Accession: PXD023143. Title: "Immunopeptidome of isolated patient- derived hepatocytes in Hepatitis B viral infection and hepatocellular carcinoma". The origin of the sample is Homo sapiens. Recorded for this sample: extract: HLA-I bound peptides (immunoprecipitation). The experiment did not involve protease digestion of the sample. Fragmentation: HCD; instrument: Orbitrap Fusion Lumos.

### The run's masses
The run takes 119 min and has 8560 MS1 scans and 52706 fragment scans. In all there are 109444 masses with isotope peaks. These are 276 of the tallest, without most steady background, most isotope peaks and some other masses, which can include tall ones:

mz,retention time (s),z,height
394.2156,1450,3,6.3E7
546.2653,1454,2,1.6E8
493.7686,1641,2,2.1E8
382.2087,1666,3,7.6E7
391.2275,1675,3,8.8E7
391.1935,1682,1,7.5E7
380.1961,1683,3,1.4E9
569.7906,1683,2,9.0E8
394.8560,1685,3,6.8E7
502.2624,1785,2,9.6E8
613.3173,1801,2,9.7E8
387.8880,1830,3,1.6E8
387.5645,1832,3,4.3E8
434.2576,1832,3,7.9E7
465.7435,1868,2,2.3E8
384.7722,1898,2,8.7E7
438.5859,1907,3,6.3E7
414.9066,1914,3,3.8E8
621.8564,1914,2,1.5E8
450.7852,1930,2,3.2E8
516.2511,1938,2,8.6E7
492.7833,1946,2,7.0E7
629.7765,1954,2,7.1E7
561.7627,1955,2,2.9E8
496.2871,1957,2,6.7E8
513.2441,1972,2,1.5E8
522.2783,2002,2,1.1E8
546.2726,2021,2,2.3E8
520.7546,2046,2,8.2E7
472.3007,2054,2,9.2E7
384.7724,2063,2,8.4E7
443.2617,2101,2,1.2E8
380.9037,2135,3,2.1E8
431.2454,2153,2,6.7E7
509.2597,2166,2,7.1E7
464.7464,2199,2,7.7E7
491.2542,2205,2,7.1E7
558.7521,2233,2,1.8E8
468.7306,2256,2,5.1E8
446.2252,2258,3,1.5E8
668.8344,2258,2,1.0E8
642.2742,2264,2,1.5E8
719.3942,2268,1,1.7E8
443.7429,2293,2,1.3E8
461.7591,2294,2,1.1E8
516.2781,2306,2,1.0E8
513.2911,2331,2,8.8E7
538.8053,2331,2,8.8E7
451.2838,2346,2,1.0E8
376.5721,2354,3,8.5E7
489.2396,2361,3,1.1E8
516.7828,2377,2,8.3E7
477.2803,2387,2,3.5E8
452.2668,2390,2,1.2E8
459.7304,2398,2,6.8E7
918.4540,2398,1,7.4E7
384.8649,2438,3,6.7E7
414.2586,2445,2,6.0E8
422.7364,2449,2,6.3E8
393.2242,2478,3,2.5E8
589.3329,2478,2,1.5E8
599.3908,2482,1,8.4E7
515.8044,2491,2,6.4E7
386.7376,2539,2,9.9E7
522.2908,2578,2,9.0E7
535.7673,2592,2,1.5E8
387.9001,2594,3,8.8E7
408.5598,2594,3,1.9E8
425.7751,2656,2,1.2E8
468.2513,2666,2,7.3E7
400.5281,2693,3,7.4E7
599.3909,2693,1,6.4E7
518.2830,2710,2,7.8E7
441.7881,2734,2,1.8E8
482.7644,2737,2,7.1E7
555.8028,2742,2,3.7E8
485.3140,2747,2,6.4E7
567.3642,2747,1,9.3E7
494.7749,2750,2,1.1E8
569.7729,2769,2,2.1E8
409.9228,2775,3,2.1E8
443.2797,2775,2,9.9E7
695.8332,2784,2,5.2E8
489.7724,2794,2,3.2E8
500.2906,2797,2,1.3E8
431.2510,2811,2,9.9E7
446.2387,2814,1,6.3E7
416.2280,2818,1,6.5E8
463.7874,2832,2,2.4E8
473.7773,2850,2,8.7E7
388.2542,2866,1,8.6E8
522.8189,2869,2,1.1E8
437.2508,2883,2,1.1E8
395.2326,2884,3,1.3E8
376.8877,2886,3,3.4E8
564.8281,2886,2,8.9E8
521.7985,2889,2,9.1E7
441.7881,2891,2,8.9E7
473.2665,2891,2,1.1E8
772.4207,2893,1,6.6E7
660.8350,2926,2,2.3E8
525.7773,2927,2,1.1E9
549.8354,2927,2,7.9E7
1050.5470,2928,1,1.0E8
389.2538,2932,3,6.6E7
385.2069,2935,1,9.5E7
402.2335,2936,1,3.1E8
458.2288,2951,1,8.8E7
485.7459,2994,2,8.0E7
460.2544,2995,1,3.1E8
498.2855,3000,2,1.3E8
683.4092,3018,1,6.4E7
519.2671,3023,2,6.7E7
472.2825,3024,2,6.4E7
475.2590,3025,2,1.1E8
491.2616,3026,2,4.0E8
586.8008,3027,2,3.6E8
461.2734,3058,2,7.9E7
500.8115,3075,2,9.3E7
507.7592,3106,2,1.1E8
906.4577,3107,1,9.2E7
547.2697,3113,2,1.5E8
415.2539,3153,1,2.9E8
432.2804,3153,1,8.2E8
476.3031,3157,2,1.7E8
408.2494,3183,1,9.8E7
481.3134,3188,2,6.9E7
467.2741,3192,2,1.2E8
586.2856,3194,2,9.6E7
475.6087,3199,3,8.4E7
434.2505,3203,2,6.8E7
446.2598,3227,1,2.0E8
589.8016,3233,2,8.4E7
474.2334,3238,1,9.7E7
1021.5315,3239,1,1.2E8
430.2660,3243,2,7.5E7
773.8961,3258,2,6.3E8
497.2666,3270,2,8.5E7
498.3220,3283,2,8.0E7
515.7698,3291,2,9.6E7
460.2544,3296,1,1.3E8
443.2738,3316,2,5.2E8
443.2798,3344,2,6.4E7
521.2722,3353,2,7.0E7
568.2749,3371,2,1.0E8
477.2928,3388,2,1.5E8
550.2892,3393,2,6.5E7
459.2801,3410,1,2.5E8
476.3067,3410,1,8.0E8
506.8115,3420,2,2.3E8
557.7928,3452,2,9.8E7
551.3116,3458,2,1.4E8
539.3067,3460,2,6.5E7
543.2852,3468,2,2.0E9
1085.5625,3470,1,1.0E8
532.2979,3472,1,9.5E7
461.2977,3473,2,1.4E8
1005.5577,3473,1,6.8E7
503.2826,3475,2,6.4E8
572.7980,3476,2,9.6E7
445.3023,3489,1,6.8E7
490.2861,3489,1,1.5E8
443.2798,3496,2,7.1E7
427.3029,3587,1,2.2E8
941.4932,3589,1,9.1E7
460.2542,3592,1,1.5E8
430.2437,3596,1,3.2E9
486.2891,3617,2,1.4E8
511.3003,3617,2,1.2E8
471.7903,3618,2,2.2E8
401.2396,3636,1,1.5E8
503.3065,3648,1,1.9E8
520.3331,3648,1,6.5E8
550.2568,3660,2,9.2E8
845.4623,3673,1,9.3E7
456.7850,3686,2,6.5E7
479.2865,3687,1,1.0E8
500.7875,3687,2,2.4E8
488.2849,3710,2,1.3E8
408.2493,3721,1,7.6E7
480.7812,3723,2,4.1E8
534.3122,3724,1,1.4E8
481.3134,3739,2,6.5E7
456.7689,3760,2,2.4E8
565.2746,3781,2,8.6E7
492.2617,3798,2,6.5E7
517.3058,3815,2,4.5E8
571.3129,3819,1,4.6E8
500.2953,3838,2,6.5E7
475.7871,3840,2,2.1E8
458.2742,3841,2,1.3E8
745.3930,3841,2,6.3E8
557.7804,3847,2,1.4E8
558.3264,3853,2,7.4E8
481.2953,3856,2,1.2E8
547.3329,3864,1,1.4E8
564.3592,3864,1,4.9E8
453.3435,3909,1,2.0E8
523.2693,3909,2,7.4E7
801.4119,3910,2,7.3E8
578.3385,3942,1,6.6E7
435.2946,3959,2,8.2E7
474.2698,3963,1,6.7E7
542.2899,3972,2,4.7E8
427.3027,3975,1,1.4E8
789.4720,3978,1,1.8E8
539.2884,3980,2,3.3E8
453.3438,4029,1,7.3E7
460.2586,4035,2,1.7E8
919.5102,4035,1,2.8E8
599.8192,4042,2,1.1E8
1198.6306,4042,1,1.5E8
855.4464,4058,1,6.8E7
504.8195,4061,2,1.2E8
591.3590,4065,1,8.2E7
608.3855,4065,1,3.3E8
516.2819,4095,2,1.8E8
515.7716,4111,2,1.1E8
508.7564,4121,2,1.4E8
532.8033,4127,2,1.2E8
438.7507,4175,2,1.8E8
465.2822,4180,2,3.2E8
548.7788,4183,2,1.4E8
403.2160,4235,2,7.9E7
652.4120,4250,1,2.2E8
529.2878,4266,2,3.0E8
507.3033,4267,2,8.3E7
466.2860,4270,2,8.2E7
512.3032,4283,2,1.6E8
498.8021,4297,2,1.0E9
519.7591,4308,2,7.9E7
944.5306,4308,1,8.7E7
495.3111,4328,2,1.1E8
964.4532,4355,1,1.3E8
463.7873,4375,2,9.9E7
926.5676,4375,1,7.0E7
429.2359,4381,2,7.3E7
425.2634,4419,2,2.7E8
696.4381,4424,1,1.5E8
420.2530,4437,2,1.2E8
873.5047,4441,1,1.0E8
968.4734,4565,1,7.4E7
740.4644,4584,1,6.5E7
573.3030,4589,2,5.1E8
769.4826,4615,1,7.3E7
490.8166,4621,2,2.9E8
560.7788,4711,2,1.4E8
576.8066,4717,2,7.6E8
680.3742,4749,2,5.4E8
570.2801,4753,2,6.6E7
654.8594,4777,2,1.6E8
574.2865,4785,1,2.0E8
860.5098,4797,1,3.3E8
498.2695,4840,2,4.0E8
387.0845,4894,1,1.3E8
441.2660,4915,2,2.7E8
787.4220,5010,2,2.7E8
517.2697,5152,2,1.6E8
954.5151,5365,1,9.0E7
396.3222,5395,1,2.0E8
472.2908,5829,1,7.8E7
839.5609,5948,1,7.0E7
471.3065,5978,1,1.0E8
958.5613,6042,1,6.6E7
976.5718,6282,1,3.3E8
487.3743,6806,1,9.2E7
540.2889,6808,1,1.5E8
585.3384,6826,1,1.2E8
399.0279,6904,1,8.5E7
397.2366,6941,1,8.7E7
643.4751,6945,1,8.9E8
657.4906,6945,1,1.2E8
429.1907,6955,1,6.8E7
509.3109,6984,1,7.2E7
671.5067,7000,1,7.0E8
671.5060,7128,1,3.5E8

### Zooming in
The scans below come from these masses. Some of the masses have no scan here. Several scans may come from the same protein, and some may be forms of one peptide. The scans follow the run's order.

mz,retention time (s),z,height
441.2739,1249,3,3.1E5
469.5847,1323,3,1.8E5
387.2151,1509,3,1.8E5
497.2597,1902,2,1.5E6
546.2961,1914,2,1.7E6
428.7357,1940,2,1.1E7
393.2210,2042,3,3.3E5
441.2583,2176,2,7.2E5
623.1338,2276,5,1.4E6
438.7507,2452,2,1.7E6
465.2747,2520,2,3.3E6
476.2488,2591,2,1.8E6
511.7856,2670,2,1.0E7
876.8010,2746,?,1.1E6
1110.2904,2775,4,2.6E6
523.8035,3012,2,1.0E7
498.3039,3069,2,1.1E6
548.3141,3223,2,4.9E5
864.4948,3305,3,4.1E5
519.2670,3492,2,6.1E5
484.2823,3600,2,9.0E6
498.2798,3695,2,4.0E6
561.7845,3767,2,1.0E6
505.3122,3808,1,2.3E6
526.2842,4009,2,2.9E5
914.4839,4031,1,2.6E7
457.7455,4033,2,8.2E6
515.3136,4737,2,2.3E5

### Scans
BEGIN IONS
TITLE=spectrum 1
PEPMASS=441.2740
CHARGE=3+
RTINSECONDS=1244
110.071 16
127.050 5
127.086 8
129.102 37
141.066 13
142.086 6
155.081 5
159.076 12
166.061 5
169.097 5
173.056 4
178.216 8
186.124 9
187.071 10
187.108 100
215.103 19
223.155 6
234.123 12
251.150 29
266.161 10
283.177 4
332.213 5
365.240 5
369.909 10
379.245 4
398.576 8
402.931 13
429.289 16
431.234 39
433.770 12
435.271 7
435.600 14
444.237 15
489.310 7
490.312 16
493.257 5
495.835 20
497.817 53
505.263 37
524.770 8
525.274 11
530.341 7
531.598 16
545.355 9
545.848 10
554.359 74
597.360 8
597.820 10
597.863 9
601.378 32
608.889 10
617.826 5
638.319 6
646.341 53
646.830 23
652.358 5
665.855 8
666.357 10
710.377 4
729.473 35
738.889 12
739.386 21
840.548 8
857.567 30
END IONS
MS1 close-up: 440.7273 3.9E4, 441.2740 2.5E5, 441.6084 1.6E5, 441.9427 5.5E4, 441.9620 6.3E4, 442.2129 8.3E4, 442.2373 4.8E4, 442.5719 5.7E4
Peptide: DVLHKKALRNK - high, 99%
From: Dexamethasone-induced Ras-related protein 1 (RASD1, Q9Y272)
Assigned peaks: [(530.341, "y(4)"), (601.378, "y(5)"), (729.473, "y(6)"), (365.240, "y(6)++"), (857.567, "y(7)"), (429.289, "y(7)++"), (497.817, "y(8)++"), (332.213, "y(8)+++"), (554.359, "y(9)++"), (369.909, "y(9)+++"), (402.931, "y(10)+++"), (215.103, "b(2)"), (129.102, "y(1)-H2O"), (840.548, "y(7)-NH3"), (545.848, "y(9)-NH3++"), (187.108, "a(2)"), (435.271, "parent-H2O+++"), (435.600, "parent-NH3+++"), (223.155, "LH-CO internal"), (251.150, "LH internal"), (266.161, "HK internal"), (379.245, "LHK internal"), (110.071, "imm(H)")]

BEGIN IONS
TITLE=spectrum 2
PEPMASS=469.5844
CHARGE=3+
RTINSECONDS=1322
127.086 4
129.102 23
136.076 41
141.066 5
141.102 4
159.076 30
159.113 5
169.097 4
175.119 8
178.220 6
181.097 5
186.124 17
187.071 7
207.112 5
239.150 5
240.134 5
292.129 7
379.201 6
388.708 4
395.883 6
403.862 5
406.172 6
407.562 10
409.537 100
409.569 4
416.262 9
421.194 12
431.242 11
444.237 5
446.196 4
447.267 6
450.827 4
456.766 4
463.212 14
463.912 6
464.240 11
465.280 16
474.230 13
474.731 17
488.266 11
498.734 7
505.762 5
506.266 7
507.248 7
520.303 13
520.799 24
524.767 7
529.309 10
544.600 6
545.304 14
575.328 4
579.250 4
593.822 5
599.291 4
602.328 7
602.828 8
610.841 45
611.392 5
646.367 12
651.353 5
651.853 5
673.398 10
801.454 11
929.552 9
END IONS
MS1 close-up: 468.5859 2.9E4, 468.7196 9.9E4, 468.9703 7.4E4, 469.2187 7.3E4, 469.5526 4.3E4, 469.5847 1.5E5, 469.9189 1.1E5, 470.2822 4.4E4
Peptide: DAYQKQKEQLR - high, 99%
From: Syncoilin (SYNC, Q9H7C4)
Assigned peaks: [(175.119, "y(1)"), (416.262, "y(3)"), (545.304, "y(4)"), (673.398, "y(5)"), (801.454, "y(6)"), (929.552, "y(7)"), (465.280, "y(7)++"), (529.309, "y(8)++"), (610.841, "y(9)++"), (407.562, "y(9)+++"), (431.242, "y(10)+++"), (187.071, "b(2)"), (456.766, "y(7)-NH3++"), (520.303, "y(8)-H2O++"), (520.799, "y(8)-NH3++"), (602.328, "y(9)-NH3++"), (159.076, "a(2)"), (463.912, "parent-NH3+++"), (136.076, "imm(Y)"), (602.828, "y(9)-NH3++ iso1")]

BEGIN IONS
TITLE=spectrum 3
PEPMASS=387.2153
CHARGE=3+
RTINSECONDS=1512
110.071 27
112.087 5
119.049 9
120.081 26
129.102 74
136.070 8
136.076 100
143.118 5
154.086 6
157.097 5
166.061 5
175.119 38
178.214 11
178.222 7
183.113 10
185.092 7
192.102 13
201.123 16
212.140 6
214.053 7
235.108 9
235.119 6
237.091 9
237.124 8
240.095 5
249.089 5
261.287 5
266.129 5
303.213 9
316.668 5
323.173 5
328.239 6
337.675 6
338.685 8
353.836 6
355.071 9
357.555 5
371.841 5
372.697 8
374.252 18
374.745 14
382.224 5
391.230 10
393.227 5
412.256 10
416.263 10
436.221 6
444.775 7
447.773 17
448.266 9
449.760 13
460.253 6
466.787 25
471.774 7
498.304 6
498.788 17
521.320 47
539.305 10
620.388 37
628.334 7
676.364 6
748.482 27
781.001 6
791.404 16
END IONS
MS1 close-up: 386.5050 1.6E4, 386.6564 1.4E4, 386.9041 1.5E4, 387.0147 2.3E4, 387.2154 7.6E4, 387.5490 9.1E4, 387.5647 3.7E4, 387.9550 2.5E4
Peptide: YTM(ox)KVFAKR - high, 99%
From: Terminal uridylyltransferase 4 (TUT4, Q5TAX3)
Assigned peaks: [(175.119, "y(1)"), (303.213, "y(2)"), (374.252, "y(3)"), (521.320, "y(4)"), (620.388, "y(5)"), (748.482, "y(6)"), (374.745, "y(6)++"), (448.266, "y(7)++"), (498.788, "y(8)++"), (416.263, "y(7)-CH4SO++"), (466.787, "y(8)-CH4SO++"), (237.124, "a(2)"), (249.089, "TM(ox) internal"), (112.087, "imm(R-NH3)"), (120.081, "imm(F)"), (136.076, "imm(Y)")]

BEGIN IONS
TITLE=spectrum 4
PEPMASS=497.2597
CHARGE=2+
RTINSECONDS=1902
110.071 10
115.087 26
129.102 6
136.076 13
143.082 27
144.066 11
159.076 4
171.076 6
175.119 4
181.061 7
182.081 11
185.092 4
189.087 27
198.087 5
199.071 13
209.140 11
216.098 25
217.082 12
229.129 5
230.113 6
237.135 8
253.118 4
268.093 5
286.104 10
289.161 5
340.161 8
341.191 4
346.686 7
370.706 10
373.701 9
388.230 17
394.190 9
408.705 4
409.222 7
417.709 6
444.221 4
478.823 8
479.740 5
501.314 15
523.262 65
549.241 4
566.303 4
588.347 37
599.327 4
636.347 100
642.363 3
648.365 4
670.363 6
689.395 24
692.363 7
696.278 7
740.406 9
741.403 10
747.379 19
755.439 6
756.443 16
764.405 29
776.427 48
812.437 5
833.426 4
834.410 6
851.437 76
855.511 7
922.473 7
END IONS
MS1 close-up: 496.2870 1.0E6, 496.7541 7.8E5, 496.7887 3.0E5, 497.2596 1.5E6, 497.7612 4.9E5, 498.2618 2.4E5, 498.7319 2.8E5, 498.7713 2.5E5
Peptide: AASQINRAY - high, 99%
From: ER membrane protein complex subunit 2 (EMC2, Q15006)
Assigned peaks: [(182.081, "y(1)"), (253.118, "y(2)"), (409.222, "y(3)"), (523.262, "y(4)"), (636.347, "y(5)"), (764.405, "y(6)"), (851.437, "y(7)"), (922.473, "y(8)"), (143.082, "b(2)"), (230.113, "b(3)"), (741.403, "b(7)"), (812.437, "b(8)"), (747.379, "y(6)-NH3"), (833.426, "y(7)-H2O"), (834.410, "y(7)-NH3"), (417.709, "y(7)-NH3++"), (340.161, "b(4)-H2O"), (115.087, "a(2)"), (159.076, "AS internal"), (198.087, "SQ-H2O internal"), (216.098, "SQ internal"), (136.076, "imm(Y)")]

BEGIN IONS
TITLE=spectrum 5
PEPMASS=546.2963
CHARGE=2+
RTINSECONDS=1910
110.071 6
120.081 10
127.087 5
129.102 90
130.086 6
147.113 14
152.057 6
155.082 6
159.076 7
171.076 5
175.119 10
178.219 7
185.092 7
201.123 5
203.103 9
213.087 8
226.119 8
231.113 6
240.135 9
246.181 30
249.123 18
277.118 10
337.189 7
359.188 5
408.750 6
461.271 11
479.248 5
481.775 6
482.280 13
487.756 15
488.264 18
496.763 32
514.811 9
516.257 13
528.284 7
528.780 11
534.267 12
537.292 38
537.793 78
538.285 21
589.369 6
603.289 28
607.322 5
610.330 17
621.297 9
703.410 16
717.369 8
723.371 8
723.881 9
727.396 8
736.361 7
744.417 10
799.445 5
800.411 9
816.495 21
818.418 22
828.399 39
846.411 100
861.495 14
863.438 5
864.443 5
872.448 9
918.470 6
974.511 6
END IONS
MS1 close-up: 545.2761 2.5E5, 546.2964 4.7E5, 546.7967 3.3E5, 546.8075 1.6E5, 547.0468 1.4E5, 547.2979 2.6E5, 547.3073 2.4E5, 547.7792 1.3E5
Peptide: ETFRSPQKV - high, 99%
From: Sodium-coupled neutral amino acid transporter 4 (SLC38A4, Q969I6)
Assigned peaks: [(246.181, "y(2)"), (861.495, "y(7)"), (481.775, "y(8)++"), (534.267, "b(4)"), (621.297, "b(5)"), (846.411, "b(7)"), (974.511, "b(8)"), (487.756, "b(8)++"), (213.087, "b(2)-H2O"), (516.257, "b(4)-H2O"), (603.289, "b(5)-H2O"), (828.399, "b(7)-H2O"), (479.248, "b(8)-NH3++"), (203.103, "a(2)"), (818.418, "a(7)"), (537.292, "parent-H2O++"), (185.092, "SP internal"), (226.119, "PQ internal"), (231.113, "TF-H2O internal"), (249.123, "TF internal"), (488.264, "FRSP internal"), (120.081, "imm(F)")]
Looks chimeric with: EFLNKSVQK, charge 2, m/z 546.81; its peaks: y(1) 147.113, b(2) 277.118, y(4) 461.271, y(5) 589.369, y(6) 703.410, y(7) 816.495

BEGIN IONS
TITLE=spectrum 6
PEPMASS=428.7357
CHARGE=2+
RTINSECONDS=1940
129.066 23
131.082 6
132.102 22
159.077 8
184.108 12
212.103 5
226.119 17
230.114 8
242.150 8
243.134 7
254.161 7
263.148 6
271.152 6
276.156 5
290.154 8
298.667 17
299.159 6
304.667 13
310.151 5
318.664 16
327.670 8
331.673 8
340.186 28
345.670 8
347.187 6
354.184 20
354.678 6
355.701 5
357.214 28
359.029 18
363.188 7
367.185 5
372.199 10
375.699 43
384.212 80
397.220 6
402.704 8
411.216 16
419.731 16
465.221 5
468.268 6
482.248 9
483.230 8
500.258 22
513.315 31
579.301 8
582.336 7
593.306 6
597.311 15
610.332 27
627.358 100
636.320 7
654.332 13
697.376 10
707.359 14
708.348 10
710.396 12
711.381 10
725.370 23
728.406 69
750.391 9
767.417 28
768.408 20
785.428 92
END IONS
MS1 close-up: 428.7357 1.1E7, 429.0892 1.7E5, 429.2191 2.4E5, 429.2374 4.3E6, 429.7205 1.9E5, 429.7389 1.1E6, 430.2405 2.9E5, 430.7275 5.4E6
Peptide: AGTNRPQL - high, 99%
From: Ribonucleoside-diphosphate reductase large subunit (RRM1, P23921)
Assigned peaks: [(132.102, "y(1)"), (357.214, "y(3)"), (513.315, "y(4)"), (627.358, "y(5)"), (728.406, "y(6)"), (785.428, "y(7)"), (129.066, "b(2)"), (230.114, "b(3)"), (500.258, "b(5)"), (597.311, "b(6)"), (299.159, "b(6)++"), (725.370, "b(7)"), (363.188, "b(7)++"), (242.150, "y(2)-H2O"), (243.134, "y(2)-NH3"), (340.186, "y(3)-NH3"), (610.332, "y(5)-NH3"), (710.396, "y(6)-H2O"), (711.381, "y(6)-NH3"), (355.701, "y(6)-H2O++"), (767.417, "y(7)-H2O"), (768.408, "y(7)-NH3"), (384.212, "y(7)-H2O++"), (212.103, "b(3)-H2O"), (482.248, "b(5)-H2O"), (483.230, "b(5)-NH3"), (579.301, "b(6)-H2O"), (290.154, "b(6)-H2O++"), (707.359, "b(7)-H2O"), (708.348, "b(7)-NH3"), (354.184, "b(7)-H2O++"), (354.678, "b(7)-NH3++"), (697.376, "a(7)"), (419.731, "parent-H2O++"), (131.082, "GT-CO internal"), (159.077, "GT internal"), (226.119, "PQ internal"), (254.161, "RP internal"), (271.152, "NR internal"), (372.199, "TNR internal")]

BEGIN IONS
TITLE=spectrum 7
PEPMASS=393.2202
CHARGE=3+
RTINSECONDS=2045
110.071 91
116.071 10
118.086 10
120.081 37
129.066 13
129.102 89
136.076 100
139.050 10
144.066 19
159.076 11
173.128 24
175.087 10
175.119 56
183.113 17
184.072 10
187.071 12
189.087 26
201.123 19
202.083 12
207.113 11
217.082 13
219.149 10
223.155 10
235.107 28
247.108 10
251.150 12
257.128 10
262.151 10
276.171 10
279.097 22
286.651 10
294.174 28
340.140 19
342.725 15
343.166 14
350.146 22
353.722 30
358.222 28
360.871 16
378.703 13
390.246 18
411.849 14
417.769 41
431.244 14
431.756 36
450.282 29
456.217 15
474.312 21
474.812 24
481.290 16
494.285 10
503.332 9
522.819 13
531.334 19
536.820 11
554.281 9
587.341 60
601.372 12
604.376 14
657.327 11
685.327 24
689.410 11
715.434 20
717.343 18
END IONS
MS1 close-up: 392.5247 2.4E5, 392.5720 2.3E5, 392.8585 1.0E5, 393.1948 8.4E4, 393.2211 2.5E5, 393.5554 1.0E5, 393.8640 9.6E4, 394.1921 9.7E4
Peptide: DTVFKHFKR - high, 99%
From: Nuclear body protein SP140-like protein (SP140L, Q9H930)
Assigned peaks: [(175.119, "y(1)"), (450.282, "y(3)"), (587.341, "y(4)"), (294.174, "y(4)++"), (715.434, "y(5)"), (358.222, "y(5)++"), (431.756, "y(6)++"), (481.290, "y(7)++"), (217.082, "b(2)"), (189.087, "a(2)"), (110.071, "imm(H)"), (120.081, "imm(F)")]

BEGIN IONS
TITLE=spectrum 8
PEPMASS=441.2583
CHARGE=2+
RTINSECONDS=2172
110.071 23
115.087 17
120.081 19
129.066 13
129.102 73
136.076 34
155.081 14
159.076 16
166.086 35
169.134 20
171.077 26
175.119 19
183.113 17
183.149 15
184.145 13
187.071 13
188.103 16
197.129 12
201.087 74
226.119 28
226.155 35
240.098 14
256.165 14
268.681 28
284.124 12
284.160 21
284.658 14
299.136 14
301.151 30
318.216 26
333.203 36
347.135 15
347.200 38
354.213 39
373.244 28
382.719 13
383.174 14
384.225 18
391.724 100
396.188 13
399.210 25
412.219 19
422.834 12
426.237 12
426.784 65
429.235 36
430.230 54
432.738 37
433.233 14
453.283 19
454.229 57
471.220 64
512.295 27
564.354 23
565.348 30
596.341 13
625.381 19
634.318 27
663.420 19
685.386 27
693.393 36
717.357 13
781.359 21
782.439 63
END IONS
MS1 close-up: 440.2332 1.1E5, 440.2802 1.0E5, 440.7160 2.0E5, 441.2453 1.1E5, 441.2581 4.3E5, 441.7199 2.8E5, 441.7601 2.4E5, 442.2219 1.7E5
Peptide: VPKQPLEA - high, 98%
From: General transcription factor 3C polypeptide 5 (GTF3C5, Q9Y5Q8)
Assigned peaks: [(429.235, "y(4)"), (685.386, "y(6)"), (782.439, "y(7)"), (391.724, "y(7)++"), (197.129, "b(2)"), (453.283, "b(4)"), (663.420, "b(6)"), (201.087, "y(2)-H2O"), (382.719, "y(7)-H2O++"), (169.134, "a(2)"), (354.213, "PKQ internal"), (564.354, "PKQPL internal"), (693.393, "PKQPLE internal")]

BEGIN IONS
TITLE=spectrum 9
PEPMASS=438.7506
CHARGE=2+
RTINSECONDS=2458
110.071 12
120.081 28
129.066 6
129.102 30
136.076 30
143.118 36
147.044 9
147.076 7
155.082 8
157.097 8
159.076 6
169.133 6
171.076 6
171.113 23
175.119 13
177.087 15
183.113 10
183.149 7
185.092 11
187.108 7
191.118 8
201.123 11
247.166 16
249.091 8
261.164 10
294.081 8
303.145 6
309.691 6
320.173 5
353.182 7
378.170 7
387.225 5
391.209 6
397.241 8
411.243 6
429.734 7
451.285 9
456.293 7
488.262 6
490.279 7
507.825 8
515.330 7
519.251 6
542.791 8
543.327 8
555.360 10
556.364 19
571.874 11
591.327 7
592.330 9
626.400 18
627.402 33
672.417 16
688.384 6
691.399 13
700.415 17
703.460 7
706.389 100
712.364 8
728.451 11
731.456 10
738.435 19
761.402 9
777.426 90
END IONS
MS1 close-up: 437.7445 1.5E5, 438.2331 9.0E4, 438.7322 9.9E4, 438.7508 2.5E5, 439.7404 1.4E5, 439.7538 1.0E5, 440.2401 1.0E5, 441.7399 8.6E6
Peptide: VAYRPISA - high, 99%
From: ATP synthase F(0) complex subunit C3, mitochondrial (ATP5MC3, P48201)
Assigned peaks: [(177.087, "y(2)"), (387.225, "y(4)"), (543.327, "y(5)"), (706.389, "y(6)"), (777.426, "y(7)"), (171.113, "b(2)"), (490.279, "b(4)"), (700.415, "b(6)"), (159.076, "y(2)-H2O"), (688.384, "y(6)-H2O"), (143.118, "a(2)"), (672.417, "a(6)"), (391.209, "AYR internal"), (488.262, "AYRP internal"), (136.076, "imm(Y)")]

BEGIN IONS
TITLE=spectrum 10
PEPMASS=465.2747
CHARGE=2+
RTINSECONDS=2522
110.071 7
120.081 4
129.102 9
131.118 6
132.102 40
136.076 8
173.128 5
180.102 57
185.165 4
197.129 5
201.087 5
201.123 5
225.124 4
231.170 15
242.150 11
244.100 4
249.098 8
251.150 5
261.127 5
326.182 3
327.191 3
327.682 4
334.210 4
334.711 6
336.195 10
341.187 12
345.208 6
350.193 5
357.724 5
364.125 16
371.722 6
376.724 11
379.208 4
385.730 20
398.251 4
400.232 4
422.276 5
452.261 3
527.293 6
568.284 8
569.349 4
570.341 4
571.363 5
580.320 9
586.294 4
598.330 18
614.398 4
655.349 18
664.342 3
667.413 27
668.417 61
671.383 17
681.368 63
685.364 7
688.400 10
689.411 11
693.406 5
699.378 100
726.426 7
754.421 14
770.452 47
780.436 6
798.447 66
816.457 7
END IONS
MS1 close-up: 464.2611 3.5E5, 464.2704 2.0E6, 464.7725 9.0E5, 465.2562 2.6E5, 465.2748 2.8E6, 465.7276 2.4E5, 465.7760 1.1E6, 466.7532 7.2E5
Peptide: LQREATVI - high, 99%
From: Serum response factor-binding protein 1 (SRFBP1, Q8NEF9)
Assigned peaks: [(132.102, "y(1)"), (231.170, "y(2)"), (688.400, "y(6)"), (816.457, "y(7)"), (242.150, "b(2)"), (398.251, "b(3)"), (527.293, "b(4)"), (598.330, "b(5)"), (699.378, "b(6)"), (350.193, "b(6)++"), (798.447, "b(7)"), (225.124, "b(2)-NH3"), (580.320, "b(5)-H2O"), (681.368, "b(6)-H2O"), (341.187, "b(6)-H2O++"), (780.436, "b(7)-H2O"), (671.383, "a(6)"), (770.452, "a(7)"), (173.128, "TV-CO internal"), (201.087, "EA internal"), (201.123, "TV internal")]

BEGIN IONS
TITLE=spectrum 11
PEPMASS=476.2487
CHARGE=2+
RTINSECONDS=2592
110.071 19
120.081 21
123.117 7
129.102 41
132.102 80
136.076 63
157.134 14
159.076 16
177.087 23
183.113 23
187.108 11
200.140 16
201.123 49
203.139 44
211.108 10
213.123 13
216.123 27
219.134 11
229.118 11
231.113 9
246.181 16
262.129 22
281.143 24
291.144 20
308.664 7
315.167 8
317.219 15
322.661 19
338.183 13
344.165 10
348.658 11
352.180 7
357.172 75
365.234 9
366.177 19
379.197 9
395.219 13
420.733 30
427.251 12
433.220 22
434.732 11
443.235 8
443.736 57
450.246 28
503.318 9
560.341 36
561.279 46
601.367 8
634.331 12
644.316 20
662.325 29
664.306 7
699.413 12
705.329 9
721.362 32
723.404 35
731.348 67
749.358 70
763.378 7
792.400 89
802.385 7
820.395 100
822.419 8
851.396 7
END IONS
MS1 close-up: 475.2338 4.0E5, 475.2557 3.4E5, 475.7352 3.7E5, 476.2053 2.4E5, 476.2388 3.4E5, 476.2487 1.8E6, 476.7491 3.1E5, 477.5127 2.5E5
Peptide: REFQTSAI - fairly high, 85%
From: ATP synthase F(0) complex subunit C3, mitochondrial (ATP5MC3, P48201)
Assigned peaks: [(132.102, "y(1)"), (203.139, "y(2)"), (433.220, "b(3)"), (561.279, "b(4)"), (281.143, "b(4)++"), (662.325, "b(5)"), (749.358, "b(6)"), (820.395, "b(7)"), (644.316, "b(5)-H2O"), (322.661, "b(5)-H2O++"), (731.348, "b(6)-H2O"), (366.177, "b(6)-H2O++"), (802.385, "b(7)-H2O"), (634.331, "a(5)"), (721.362, "a(6)"), (792.400, "a(7)"), (120.081, "imm(F)")]
Looks chimeric with: EVYGSVAKV, charge 2, m/z 476.26; its peaks: b(2) 229.118, y(2) 246.181, y(3) 317.219, y(5) 503.318, y(6) 560.341, y(7) 723.404

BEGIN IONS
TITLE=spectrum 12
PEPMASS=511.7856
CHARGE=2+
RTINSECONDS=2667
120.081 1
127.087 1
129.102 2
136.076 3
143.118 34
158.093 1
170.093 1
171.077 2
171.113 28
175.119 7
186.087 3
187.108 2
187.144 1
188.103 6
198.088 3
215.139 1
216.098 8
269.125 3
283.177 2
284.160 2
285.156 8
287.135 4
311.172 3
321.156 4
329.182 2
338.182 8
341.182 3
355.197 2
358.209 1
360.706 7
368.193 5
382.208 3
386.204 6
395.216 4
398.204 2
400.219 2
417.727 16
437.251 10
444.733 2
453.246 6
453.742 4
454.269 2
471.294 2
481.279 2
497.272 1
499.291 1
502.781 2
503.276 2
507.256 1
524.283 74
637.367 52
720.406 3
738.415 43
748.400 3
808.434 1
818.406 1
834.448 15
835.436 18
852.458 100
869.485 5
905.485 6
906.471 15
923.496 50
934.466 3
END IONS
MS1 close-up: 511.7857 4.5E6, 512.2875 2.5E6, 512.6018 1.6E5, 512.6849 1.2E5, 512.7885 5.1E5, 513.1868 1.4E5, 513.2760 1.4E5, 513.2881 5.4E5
Peptide: VANTLSVYR - high, 99%
From: GPI-anchor transamidase (PIGK, Q92643)
Assigned peaks: [(175.119, "y(1)"), (338.182, "y(2)"), (437.251, "y(3)"), (524.283, "y(4)"), (637.367, "y(5)"), (738.415, "y(6)"), (852.458, "y(7)"), (923.496, "y(8)"), (171.113, "b(2)"), (285.156, "b(3)"), (386.204, "b(4)"), (499.291, "b(5)"), (158.093, "y(1)-NH3"), (321.156, "y(2)-NH3"), (507.256, "y(4)-NH3"), (720.406, "y(6)-H2O"), (360.706, "y(6)-H2O++"), (834.448, "y(7)-H2O"), (835.436, "y(7)-NH3"), (417.727, "y(7)-H2O++"), (905.485, "y(8)-H2O"), (906.471, "y(8)-NH3"), (453.246, "y(8)-H2O++"), (453.742, "y(8)-NH3++"), (368.193, "b(4)-H2O"), (481.279, "b(5)-H2O"), (143.118, "a(2)"), (358.209, "a(4)"), (471.294, "a(5)"), (502.781, "parent-H2O++"), (503.276, "parent-NH3++"), (186.087, "AN internal"), (187.108, "SV internal"), (187.144, "TL-CO internal"), (188.103, "NT-CO internal"), (198.088, "NT-H2O internal"), (215.139, "TL internal"), (216.098, "NT internal"), (269.125, "ANT-H2O internal"), (287.135, "ANT internal"), (311.172, "NTL-H2O internal"), (329.182, "NTL internal"), (400.219, "ANTL internal"), (136.076, "imm(Y)")]

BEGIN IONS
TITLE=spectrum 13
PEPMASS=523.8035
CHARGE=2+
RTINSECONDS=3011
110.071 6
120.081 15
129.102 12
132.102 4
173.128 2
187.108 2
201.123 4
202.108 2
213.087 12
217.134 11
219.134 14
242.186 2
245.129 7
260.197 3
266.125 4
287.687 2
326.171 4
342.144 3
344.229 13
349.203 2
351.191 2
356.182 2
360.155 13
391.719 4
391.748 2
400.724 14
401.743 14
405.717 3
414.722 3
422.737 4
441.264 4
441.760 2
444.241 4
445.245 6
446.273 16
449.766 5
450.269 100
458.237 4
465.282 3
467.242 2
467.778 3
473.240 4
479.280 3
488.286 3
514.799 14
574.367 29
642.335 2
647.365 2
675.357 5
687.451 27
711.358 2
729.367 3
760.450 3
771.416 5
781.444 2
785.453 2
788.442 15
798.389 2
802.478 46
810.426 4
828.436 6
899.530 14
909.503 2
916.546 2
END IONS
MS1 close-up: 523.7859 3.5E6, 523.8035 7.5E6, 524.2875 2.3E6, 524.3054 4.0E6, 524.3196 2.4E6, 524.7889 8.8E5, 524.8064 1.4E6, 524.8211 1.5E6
Peptide: FPDIKSRIA - high, 99%
From: Myc box-dependent-interacting protein 1 (BIN1, O00499)
Assigned peaks: [(446.273, "y(4)"), (574.367, "y(5)"), (287.687, "y(5)++"), (687.451, "y(6)"), (344.229, "y(6)++"), (802.478, "y(7)"), (401.743, "y(7)++"), (899.530, "y(8)"), (450.269, "y(8)++"), (245.129, "b(2)"), (360.155, "b(3)"), (473.240, "b(4)"), (422.737, "b(7)++"), (479.280, "b(8)++"), (785.453, "y(7)-NH3"), (441.264, "y(8)-H2O++"), (441.760, "y(8)-NH3++"), (342.144, "b(3)-H2O"), (217.134, "a(2)"), (445.245, "a(4)"), (514.799, "parent-H2O++"), (213.087, "PD internal"), (242.186, "IK internal"), (326.171, "PDI internal"), (120.081, "imm(F)")]
Looks chimeric with: HQKTFSVSL, charge 2, m/z 523.79; its peaks: y(1) 132.102, y(2) 219.134, b(2) 266.125, b(5) 642.335, b(6) 729.367, y(7) 781.444, b(7) 828.436, y(8) 909.503

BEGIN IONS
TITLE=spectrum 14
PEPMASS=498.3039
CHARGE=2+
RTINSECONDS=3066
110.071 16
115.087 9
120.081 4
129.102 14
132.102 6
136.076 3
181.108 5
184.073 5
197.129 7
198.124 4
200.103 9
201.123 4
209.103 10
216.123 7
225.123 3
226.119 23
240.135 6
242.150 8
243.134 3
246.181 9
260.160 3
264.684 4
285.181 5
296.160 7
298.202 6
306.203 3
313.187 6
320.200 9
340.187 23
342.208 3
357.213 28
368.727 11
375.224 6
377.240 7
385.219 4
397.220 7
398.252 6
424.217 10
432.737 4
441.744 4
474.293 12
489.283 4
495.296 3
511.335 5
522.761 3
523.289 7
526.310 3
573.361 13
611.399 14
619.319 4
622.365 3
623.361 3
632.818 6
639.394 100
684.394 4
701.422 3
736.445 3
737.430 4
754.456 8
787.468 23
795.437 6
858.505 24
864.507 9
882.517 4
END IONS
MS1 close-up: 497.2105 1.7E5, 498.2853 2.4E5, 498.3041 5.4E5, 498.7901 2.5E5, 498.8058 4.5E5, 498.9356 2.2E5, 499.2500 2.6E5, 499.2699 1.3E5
Peptide: LQRLQPQL - high, 99%
From: Large proline-rich protein BAG6 (BAG6, P46379)
Assigned peaks: [(132.102, "y(1)"), (260.160, "y(2)"), (357.213, "y(3)"), (754.456, "y(6)"), (882.517, "y(7)"), (242.150, "b(2)"), (398.252, "b(3)"), (511.335, "b(4)"), (639.394, "b(5)"), (320.200, "b(5)++"), (736.445, "b(6)"), (368.727, "b(6)++"), (864.507, "b(7)"), (243.134, "y(2)-NH3"), (340.187, "y(3)-NH3"), (737.430, "y(6)-NH3"), (225.123, "b(2)-NH3"), (622.365, "b(5)-NH3"), (611.399, "a(5)"), (198.124, "QP-CO internal"), (226.119, "QP internal"), (526.310, "QRLQ internal")]

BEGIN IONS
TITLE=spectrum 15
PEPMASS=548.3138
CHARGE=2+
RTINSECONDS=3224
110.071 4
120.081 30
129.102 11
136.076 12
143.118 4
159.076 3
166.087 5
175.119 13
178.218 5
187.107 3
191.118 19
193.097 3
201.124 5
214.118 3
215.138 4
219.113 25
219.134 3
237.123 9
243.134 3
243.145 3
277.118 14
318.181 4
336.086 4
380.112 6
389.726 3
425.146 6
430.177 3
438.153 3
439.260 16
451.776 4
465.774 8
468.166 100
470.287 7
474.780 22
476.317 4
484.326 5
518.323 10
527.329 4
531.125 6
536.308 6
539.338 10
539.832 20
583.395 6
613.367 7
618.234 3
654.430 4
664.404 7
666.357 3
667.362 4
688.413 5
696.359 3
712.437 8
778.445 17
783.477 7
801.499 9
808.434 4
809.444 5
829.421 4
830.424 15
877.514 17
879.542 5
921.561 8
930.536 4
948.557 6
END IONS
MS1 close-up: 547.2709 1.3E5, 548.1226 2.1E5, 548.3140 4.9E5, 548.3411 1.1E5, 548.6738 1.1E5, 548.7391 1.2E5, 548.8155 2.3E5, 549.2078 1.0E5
Peptide: FAVNKKIEF - high, 99%
From: Inositol monophosphatase 1 (IMPA1, P29218)
Assigned peaks: [(166.087, "y(1)"), (536.308, "y(4)"), (664.404, "y(5)"), (778.445, "y(6)"), (389.726, "y(6)++"), (877.514, "y(7)"), (439.260, "y(7)++"), (948.557, "y(8)"), (474.780, "y(8)++"), (219.113, "b(2)"), (318.181, "b(3)"), (688.413, "b(6)"), (801.499, "b(7)"), (930.536, "b(8)"), (465.774, "b(8)++"), (277.118, "y(2)-H2O"), (191.118, "a(2)"), (484.326, "NKKI internal"), (120.081, "imm(F)")]

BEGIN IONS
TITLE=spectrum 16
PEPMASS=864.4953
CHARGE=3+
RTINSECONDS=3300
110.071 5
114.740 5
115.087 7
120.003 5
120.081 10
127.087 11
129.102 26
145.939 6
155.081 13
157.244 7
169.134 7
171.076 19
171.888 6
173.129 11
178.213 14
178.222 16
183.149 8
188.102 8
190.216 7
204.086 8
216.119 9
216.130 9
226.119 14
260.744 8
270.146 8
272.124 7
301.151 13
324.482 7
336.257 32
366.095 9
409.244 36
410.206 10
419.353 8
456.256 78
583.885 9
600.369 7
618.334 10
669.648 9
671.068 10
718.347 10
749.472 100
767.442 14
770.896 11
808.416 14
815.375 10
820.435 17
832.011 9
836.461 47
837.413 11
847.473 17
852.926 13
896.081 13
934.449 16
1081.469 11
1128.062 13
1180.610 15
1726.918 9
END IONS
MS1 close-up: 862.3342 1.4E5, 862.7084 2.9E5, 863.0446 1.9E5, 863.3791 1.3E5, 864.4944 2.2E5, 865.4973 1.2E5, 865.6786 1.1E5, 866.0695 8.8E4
Peptide: no peptide assigned

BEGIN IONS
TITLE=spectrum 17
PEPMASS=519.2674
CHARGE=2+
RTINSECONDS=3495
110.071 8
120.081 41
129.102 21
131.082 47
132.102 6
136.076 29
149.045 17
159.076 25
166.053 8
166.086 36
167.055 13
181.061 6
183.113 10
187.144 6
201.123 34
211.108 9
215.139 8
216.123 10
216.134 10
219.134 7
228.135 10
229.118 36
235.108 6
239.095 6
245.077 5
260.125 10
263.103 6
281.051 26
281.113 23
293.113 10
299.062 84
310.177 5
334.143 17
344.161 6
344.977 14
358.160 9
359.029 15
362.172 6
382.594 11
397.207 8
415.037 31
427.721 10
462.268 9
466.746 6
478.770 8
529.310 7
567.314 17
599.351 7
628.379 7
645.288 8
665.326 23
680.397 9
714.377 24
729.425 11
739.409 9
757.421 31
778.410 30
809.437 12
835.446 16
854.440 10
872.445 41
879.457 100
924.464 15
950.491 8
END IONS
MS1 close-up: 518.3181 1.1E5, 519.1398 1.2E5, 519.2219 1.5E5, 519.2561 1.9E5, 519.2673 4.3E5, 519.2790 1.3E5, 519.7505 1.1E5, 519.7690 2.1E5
Peptide: SATLRVEDF - high, 99%
From: Probable ATP-dependent RNA helicase DHX37 (DHX37, Q8IY37)
Assigned peaks: [(166.086, "y(1)"), (281.113, "y(2)"), (665.326, "y(5)"), (778.410, "y(6)"), (879.457, "y(7)"), (950.491, "y(8)"), (159.076, "b(2)"), (260.125, "b(3)"), (529.310, "b(5)"), (628.379, "b(6)"), (757.421, "b(7)"), (872.445, "b(8)"), (263.103, "y(2)-H2O"), (466.746, "y(8)-H2O++"), (739.409, "b(7)-H2O"), (854.440, "b(8)-H2O"), (427.721, "b(8)-H2O++"), (131.082, "a(2)"), (729.425, "a(7)"), (187.144, "TL-CO internal"), (201.123, "VE-CO internal"), (211.108, "VE-H2O internal"), (215.139, "TL internal"), (229.118, "VE internal"), (245.077, "ED internal"), (120.081, "imm(F)")]

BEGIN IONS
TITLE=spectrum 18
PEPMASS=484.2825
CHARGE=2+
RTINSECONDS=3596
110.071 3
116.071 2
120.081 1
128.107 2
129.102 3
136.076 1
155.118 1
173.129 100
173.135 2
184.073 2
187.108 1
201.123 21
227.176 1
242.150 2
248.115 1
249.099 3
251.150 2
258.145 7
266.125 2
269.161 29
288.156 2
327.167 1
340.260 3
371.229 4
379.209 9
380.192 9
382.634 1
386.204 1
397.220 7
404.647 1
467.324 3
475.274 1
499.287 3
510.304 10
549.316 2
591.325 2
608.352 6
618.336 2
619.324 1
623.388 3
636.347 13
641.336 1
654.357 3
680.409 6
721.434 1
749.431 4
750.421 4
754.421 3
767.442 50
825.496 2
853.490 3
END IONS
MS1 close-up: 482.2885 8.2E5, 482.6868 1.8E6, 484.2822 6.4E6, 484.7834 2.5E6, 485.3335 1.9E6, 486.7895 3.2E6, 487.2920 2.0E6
Peptide: TVSGIIQHI - high, 99%
From: Heat shock 70 kDa protein 12B (HSPA12B, Q96MM6)
Assigned peaks: [(269.161, "y(2)"), (397.220, "y(3)"), (510.304, "y(4)"), (623.388, "y(5)"), (680.409, "y(6)"), (767.442, "y(7)"), (201.123, "b(2)"), (288.156, "b(3)"), (251.150, "y(2)-H2O"), (379.209, "y(3)-H2O"), (380.192, "y(3)-NH3"), (749.431, "y(7)-H2O"), (750.421, "y(7)-NH3"), (327.167, "b(4)-H2O"), (173.129, "a(2)"), (475.274, "parent-H2O++"), (187.108, "VS internal"), (227.176, "II internal"), (242.150, "IQ internal"), (258.145, "SGI internal"), (266.125, "QH internal"), (371.229, "SGII internal"), (110.071, "imm(H)")]

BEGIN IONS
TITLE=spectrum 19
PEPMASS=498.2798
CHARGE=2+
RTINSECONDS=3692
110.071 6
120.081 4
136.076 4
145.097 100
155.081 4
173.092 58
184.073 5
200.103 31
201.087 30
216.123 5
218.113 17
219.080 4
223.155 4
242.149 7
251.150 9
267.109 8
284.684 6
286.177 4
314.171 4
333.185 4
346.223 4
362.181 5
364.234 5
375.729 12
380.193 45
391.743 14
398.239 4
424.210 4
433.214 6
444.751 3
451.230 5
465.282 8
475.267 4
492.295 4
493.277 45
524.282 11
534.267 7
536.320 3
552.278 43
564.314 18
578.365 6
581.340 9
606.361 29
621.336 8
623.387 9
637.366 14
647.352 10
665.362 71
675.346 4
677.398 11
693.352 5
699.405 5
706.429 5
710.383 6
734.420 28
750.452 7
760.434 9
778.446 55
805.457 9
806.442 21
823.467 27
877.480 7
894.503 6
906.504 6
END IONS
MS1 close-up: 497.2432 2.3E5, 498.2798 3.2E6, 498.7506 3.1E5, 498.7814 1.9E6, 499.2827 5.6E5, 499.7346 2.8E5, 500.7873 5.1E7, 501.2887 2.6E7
Peptide: TALEHILQA - high, 99%
From: S phase cyclin A-associated protein in the endoplasmic reticulum (SCAPER, Q9BY12)
Assigned peaks: [(218.113, "y(2)"), (581.340, "y(5)"), (710.383, "y(6)"), (823.467, "y(7)"), (894.503, "y(8)"), (173.092, "b(2)"), (286.177, "b(3)"), (552.278, "b(5)"), (665.362, "b(6)"), (333.185, "b(6)++"), (778.446, "b(7)"), (906.504, "b(8)"), (200.103, "y(2)-H2O"), (201.087, "y(2)-NH3"), (314.171, "y(3)-NH3"), (564.314, "y(5)-NH3"), (693.352, "y(6)-NH3"), (805.457, "y(7)-H2O"), (806.442, "y(7)-NH3"), (877.480, "y(8)-NH3"), (155.081, "b(2)-H2O"), (534.267, "b(5)-H2O"), (647.352, "b(6)-H2O"), (760.434, "b(7)-H2O"), (444.751, "b(8)-H2O++"), (145.097, "a(2)"), (524.282, "a(5)"), (637.366, "a(6)"), (750.452, "a(7)"), (223.155, "HI-CO internal"), (242.149, "LQ internal"), (251.150, "HI internal"), (267.109, "EH internal"), (362.181, "LEH-H2O internal"), (364.234, "HIL internal"), (380.193, "LEH internal"), (451.230, "ALEH internal"), (492.295, "HILQ internal"), (493.277, "LEHI internal"), (110.071, "imm(H)")]

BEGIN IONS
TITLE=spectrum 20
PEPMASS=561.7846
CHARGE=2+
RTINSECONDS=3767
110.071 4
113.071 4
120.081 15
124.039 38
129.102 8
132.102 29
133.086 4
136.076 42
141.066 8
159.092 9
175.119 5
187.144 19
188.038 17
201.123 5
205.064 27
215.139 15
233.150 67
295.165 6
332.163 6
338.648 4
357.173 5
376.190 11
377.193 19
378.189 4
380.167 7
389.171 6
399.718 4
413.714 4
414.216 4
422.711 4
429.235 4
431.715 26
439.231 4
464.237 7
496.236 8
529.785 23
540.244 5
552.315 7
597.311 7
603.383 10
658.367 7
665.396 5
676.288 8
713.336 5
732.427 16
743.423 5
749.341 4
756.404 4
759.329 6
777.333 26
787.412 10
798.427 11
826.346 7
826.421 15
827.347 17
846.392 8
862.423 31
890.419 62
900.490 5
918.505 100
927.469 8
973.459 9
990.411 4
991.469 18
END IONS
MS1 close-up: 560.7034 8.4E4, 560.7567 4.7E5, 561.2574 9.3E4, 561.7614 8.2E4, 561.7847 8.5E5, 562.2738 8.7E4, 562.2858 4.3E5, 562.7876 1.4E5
Peptide: GM(ox)WERTLTI - low, 50% or GM(ox)WERTITI - low, 50%
I/L variants: identical fragment masses.
From: Kynurenine--oxoglutarate transaminase 1 (KYAT1, Q16773) (or a close relative)
Assigned peaks under the best match: [(132.102, "y(1)"), (233.150, "y(2)"), (603.383, "y(5)"), (732.427, "y(6)"), (918.505, "y(7)"), (205.064, "b(2)"), (676.288, "b(5)"), (338.648, "b(5)++"), (777.333, "b(6)"), (389.171, "b(6)++"), (890.419, "b(7)"), (991.469, "b(8)"), (496.236, "b(8)++"), (215.139, "y(2)-H2O"), (900.490, "y(7)-H2O"), (141.066, "b(2)-CH4SO"), (713.336, "b(6)-CH4SO"), (759.329, "b(6)-H2O"), (380.167, "b(6)-H2O++"), (826.421, "b(7)-CH4SO"), (927.469, "b(8)-CH4SO"), (973.459, "b(8)-H2O"), (749.341, "a(6)"), (862.423, "a(7)"), (529.785, "parent-CH4SO++"), (159.092, "imm(W)")]

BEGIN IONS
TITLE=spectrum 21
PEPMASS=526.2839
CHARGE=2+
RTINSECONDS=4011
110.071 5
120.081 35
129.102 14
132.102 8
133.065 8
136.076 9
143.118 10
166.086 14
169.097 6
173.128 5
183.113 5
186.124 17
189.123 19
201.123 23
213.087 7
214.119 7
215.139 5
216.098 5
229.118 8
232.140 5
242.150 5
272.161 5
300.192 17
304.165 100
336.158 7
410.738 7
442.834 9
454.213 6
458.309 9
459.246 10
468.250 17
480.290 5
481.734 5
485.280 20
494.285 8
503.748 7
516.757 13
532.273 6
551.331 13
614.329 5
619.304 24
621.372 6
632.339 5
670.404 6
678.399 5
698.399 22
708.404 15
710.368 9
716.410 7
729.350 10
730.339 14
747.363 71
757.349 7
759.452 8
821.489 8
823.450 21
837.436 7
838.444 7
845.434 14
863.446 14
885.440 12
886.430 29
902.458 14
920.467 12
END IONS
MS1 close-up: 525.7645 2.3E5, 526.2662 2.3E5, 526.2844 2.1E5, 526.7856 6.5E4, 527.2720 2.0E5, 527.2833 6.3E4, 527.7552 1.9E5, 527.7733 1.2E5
Peptide: EVIRAFM(ox)GL - high, 99%
From: Sodium-coupled neutral amino acid transporter 4 (SLC38A4, Q969I6)
Assigned peaks: [(132.102, "y(1)"), (189.123, "y(2)"), (336.158, "y(3)"), (710.368, "y(6)"), (823.450, "y(7)"), (229.118, "b(2)"), (716.410, "b(6)"), (863.446, "b(7)"), (920.467, "b(8)"), (272.161, "y(3)-CH4SO"), (759.452, "y(7)-CH4SO"), (480.290, "b(4)-H2O"), (551.331, "b(5)-H2O"), (698.399, "b(6)-H2O"), (845.434, "b(7)-H2O"), (902.458, "b(8)-H2O"), (201.123, "a(2)"), (494.285, "parent-CH4SO++"), (120.081, "imm(F)")]
Looks chimeric with: ETLSYLLGR, charge 2, m/z 526.29; its peaks: y(2) 232.140, y(4) 458.309, y(5) 621.372, y(6) 708.404, y(7) 821.489

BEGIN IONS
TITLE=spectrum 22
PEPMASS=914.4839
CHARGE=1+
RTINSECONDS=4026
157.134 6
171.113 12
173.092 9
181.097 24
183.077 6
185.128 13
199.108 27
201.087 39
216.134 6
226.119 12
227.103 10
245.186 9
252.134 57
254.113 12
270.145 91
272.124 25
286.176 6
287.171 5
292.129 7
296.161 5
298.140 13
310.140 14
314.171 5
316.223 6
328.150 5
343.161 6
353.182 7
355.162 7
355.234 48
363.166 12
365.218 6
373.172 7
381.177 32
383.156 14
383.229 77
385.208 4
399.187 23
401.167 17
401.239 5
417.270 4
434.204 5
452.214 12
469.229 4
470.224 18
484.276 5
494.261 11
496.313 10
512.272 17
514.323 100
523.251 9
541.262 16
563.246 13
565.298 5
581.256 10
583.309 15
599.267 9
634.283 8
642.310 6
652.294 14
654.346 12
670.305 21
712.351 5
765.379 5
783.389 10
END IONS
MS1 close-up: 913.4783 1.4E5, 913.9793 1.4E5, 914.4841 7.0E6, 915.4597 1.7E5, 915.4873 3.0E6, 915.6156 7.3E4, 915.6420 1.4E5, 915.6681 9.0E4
Peptide: EAAEPTALL - high, 99%
From: Oxysterols receptor LXR-alpha (NR1H3, Q13133)
Assigned peaks: [(245.186, "y(2)"), (316.223, "y(3)"), (417.270, "y(4)"), (514.323, "y(5)"), (201.087, "b(2)"), (272.124, "b(3)"), (401.167, "b(4)"), (599.267, "b(6)"), (670.305, "b(7)"), (783.389, "b(8)"), (496.313, "y(5)-H2O"), (383.156, "b(4)-H2O"), (581.256, "b(6)-H2O"), (652.294, "b(7)-H2O"), (765.379, "b(8)-H2O"), (173.092, "a(2)"), (373.172, "a(4)"), (642.310, "a(7)"), (252.134, "PTA-H2O internal"), (270.145, "PTA internal"), (286.176, "TAL internal"), (298.140, "AEP internal"), (310.140, "EPT-H2O internal"), (328.150, "EPT internal"), (383.229, "PTAL internal"), (399.187, "AEPT internal")]

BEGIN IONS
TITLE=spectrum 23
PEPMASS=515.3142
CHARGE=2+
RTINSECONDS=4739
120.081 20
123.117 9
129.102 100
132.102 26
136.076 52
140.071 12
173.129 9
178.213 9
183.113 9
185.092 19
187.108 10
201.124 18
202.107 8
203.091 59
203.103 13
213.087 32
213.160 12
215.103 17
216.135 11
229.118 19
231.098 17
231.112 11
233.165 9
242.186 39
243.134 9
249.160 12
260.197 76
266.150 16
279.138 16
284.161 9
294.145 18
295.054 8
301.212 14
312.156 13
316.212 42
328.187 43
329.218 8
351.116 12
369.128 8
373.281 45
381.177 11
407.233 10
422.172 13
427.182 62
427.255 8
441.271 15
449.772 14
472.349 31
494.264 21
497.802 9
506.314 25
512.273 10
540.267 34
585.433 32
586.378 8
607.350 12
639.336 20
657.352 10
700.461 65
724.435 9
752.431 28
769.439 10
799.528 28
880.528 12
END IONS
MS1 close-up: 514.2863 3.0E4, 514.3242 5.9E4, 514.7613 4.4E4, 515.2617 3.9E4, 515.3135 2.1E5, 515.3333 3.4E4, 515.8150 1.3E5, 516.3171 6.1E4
Peptide: ETVDLVLKL - high, 99%
From: Protein DENND6A (DENND6A, Q8IWF6)
Assigned peaks: [(132.102, "y(1)"), (260.197, "y(2)"), (373.281, "y(3)"), (472.349, "y(4)"), (585.433, "y(5)"), (700.461, "y(6)"), (799.528, "y(7)"), (231.098, "b(2)"), (657.352, "b(6)"), (242.186, "y(2)-H2O"), (213.087, "b(2)-H2O"), (312.156, "b(3)-H2O"), (427.182, "b(4)-H2O"), (540.267, "b(5)-H2O"), (639.336, "b(6)-H2O"), (203.103, "a(2)"), (173.129, "TV-CO internal"), (183.113, "TV-H2O internal"), (187.108, "VD-CO internal"), (201.124, "TV internal"), (213.160, "LV internal"), (215.103, "VD internal"), (229.118, "DL internal"), (328.187, "VDL internal"), (427.255, "VDLV internal"), (441.271, "DLVL internal")]

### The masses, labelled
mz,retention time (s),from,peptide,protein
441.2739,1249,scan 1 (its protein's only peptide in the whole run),DVLHKKALRNK,RASD1 (rests on one peptide)
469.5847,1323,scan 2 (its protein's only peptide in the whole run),DAYQKQKEQLR,SYNC (rests on one peptide)
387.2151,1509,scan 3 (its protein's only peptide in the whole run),YTM(ox)KVFAKR,TUT4 (rests on one peptide)
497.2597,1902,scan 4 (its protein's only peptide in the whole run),AASQINRAY,EMC2 (rests on one peptide)
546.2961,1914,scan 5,ETFRSPQKV,SLC38A4
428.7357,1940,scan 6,AGTNRPQL,RRM1
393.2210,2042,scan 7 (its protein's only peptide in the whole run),DTVFKHFKR,SP140L (rests on one peptide)
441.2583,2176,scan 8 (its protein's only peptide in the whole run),VPKQPLEA,GTF3C5 (rests on one peptide)
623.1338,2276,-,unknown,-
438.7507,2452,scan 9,VAYRPISA,ATP5MC3
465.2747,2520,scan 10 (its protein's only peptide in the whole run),LQREATVI,SRFBP1 (rests on one peptide)
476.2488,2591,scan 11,REFQTSAI,ATP5MC3
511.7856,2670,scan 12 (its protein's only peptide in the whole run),VANTLSVYR,PIGK (rests on one peptide)
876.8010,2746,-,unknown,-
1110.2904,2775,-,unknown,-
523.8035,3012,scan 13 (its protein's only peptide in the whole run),FPDIKSRIA,BIN1 (rests on one peptide)
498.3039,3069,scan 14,LQRLQPQL,BAG6
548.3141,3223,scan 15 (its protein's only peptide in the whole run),FAVNKKIEF,IMPA1 (rests on one peptide)
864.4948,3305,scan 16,unknown,-
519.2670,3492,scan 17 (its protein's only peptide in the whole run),SATLRVEDF,DHX37 (rests on one peptide)
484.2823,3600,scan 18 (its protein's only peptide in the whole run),TVSGIIQHI,HSPA12B (rests on one peptide)
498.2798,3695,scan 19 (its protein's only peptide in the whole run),TALEHILQA,SCAPER (rests on one peptide)
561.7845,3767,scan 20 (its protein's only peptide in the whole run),GM(ox)WERTLTI (I or L uncertain),KYAT1 (or a close relative) (rests on one peptide)
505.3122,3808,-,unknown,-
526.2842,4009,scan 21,EVIRAFM(ox)GL,SLC38A4
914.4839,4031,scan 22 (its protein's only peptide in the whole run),EAAEPTALL,NR1H3 (rests on one peptide)
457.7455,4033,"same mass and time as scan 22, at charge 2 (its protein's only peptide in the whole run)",EAAEPTALL,NR1H3 (rests on one peptide)
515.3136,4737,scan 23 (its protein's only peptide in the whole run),ETVDLVLKL,DENND6A (rests on one peptide)

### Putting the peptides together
- Scans 5 and 21: 2 peptides of Sodium-coupled neutral amino acid transporter 4 (SLC38A4, Q969I6). These scans cover residues 179-187 and 505-513 of its 547 residues.
- Scans 9 and 11: 2 peptides of ATP synthase F(0) complex subunit C3, mitochondrial (ATP5MC3, P48201). These scans cover residues 20-27 and 58-65 of its 142 residues.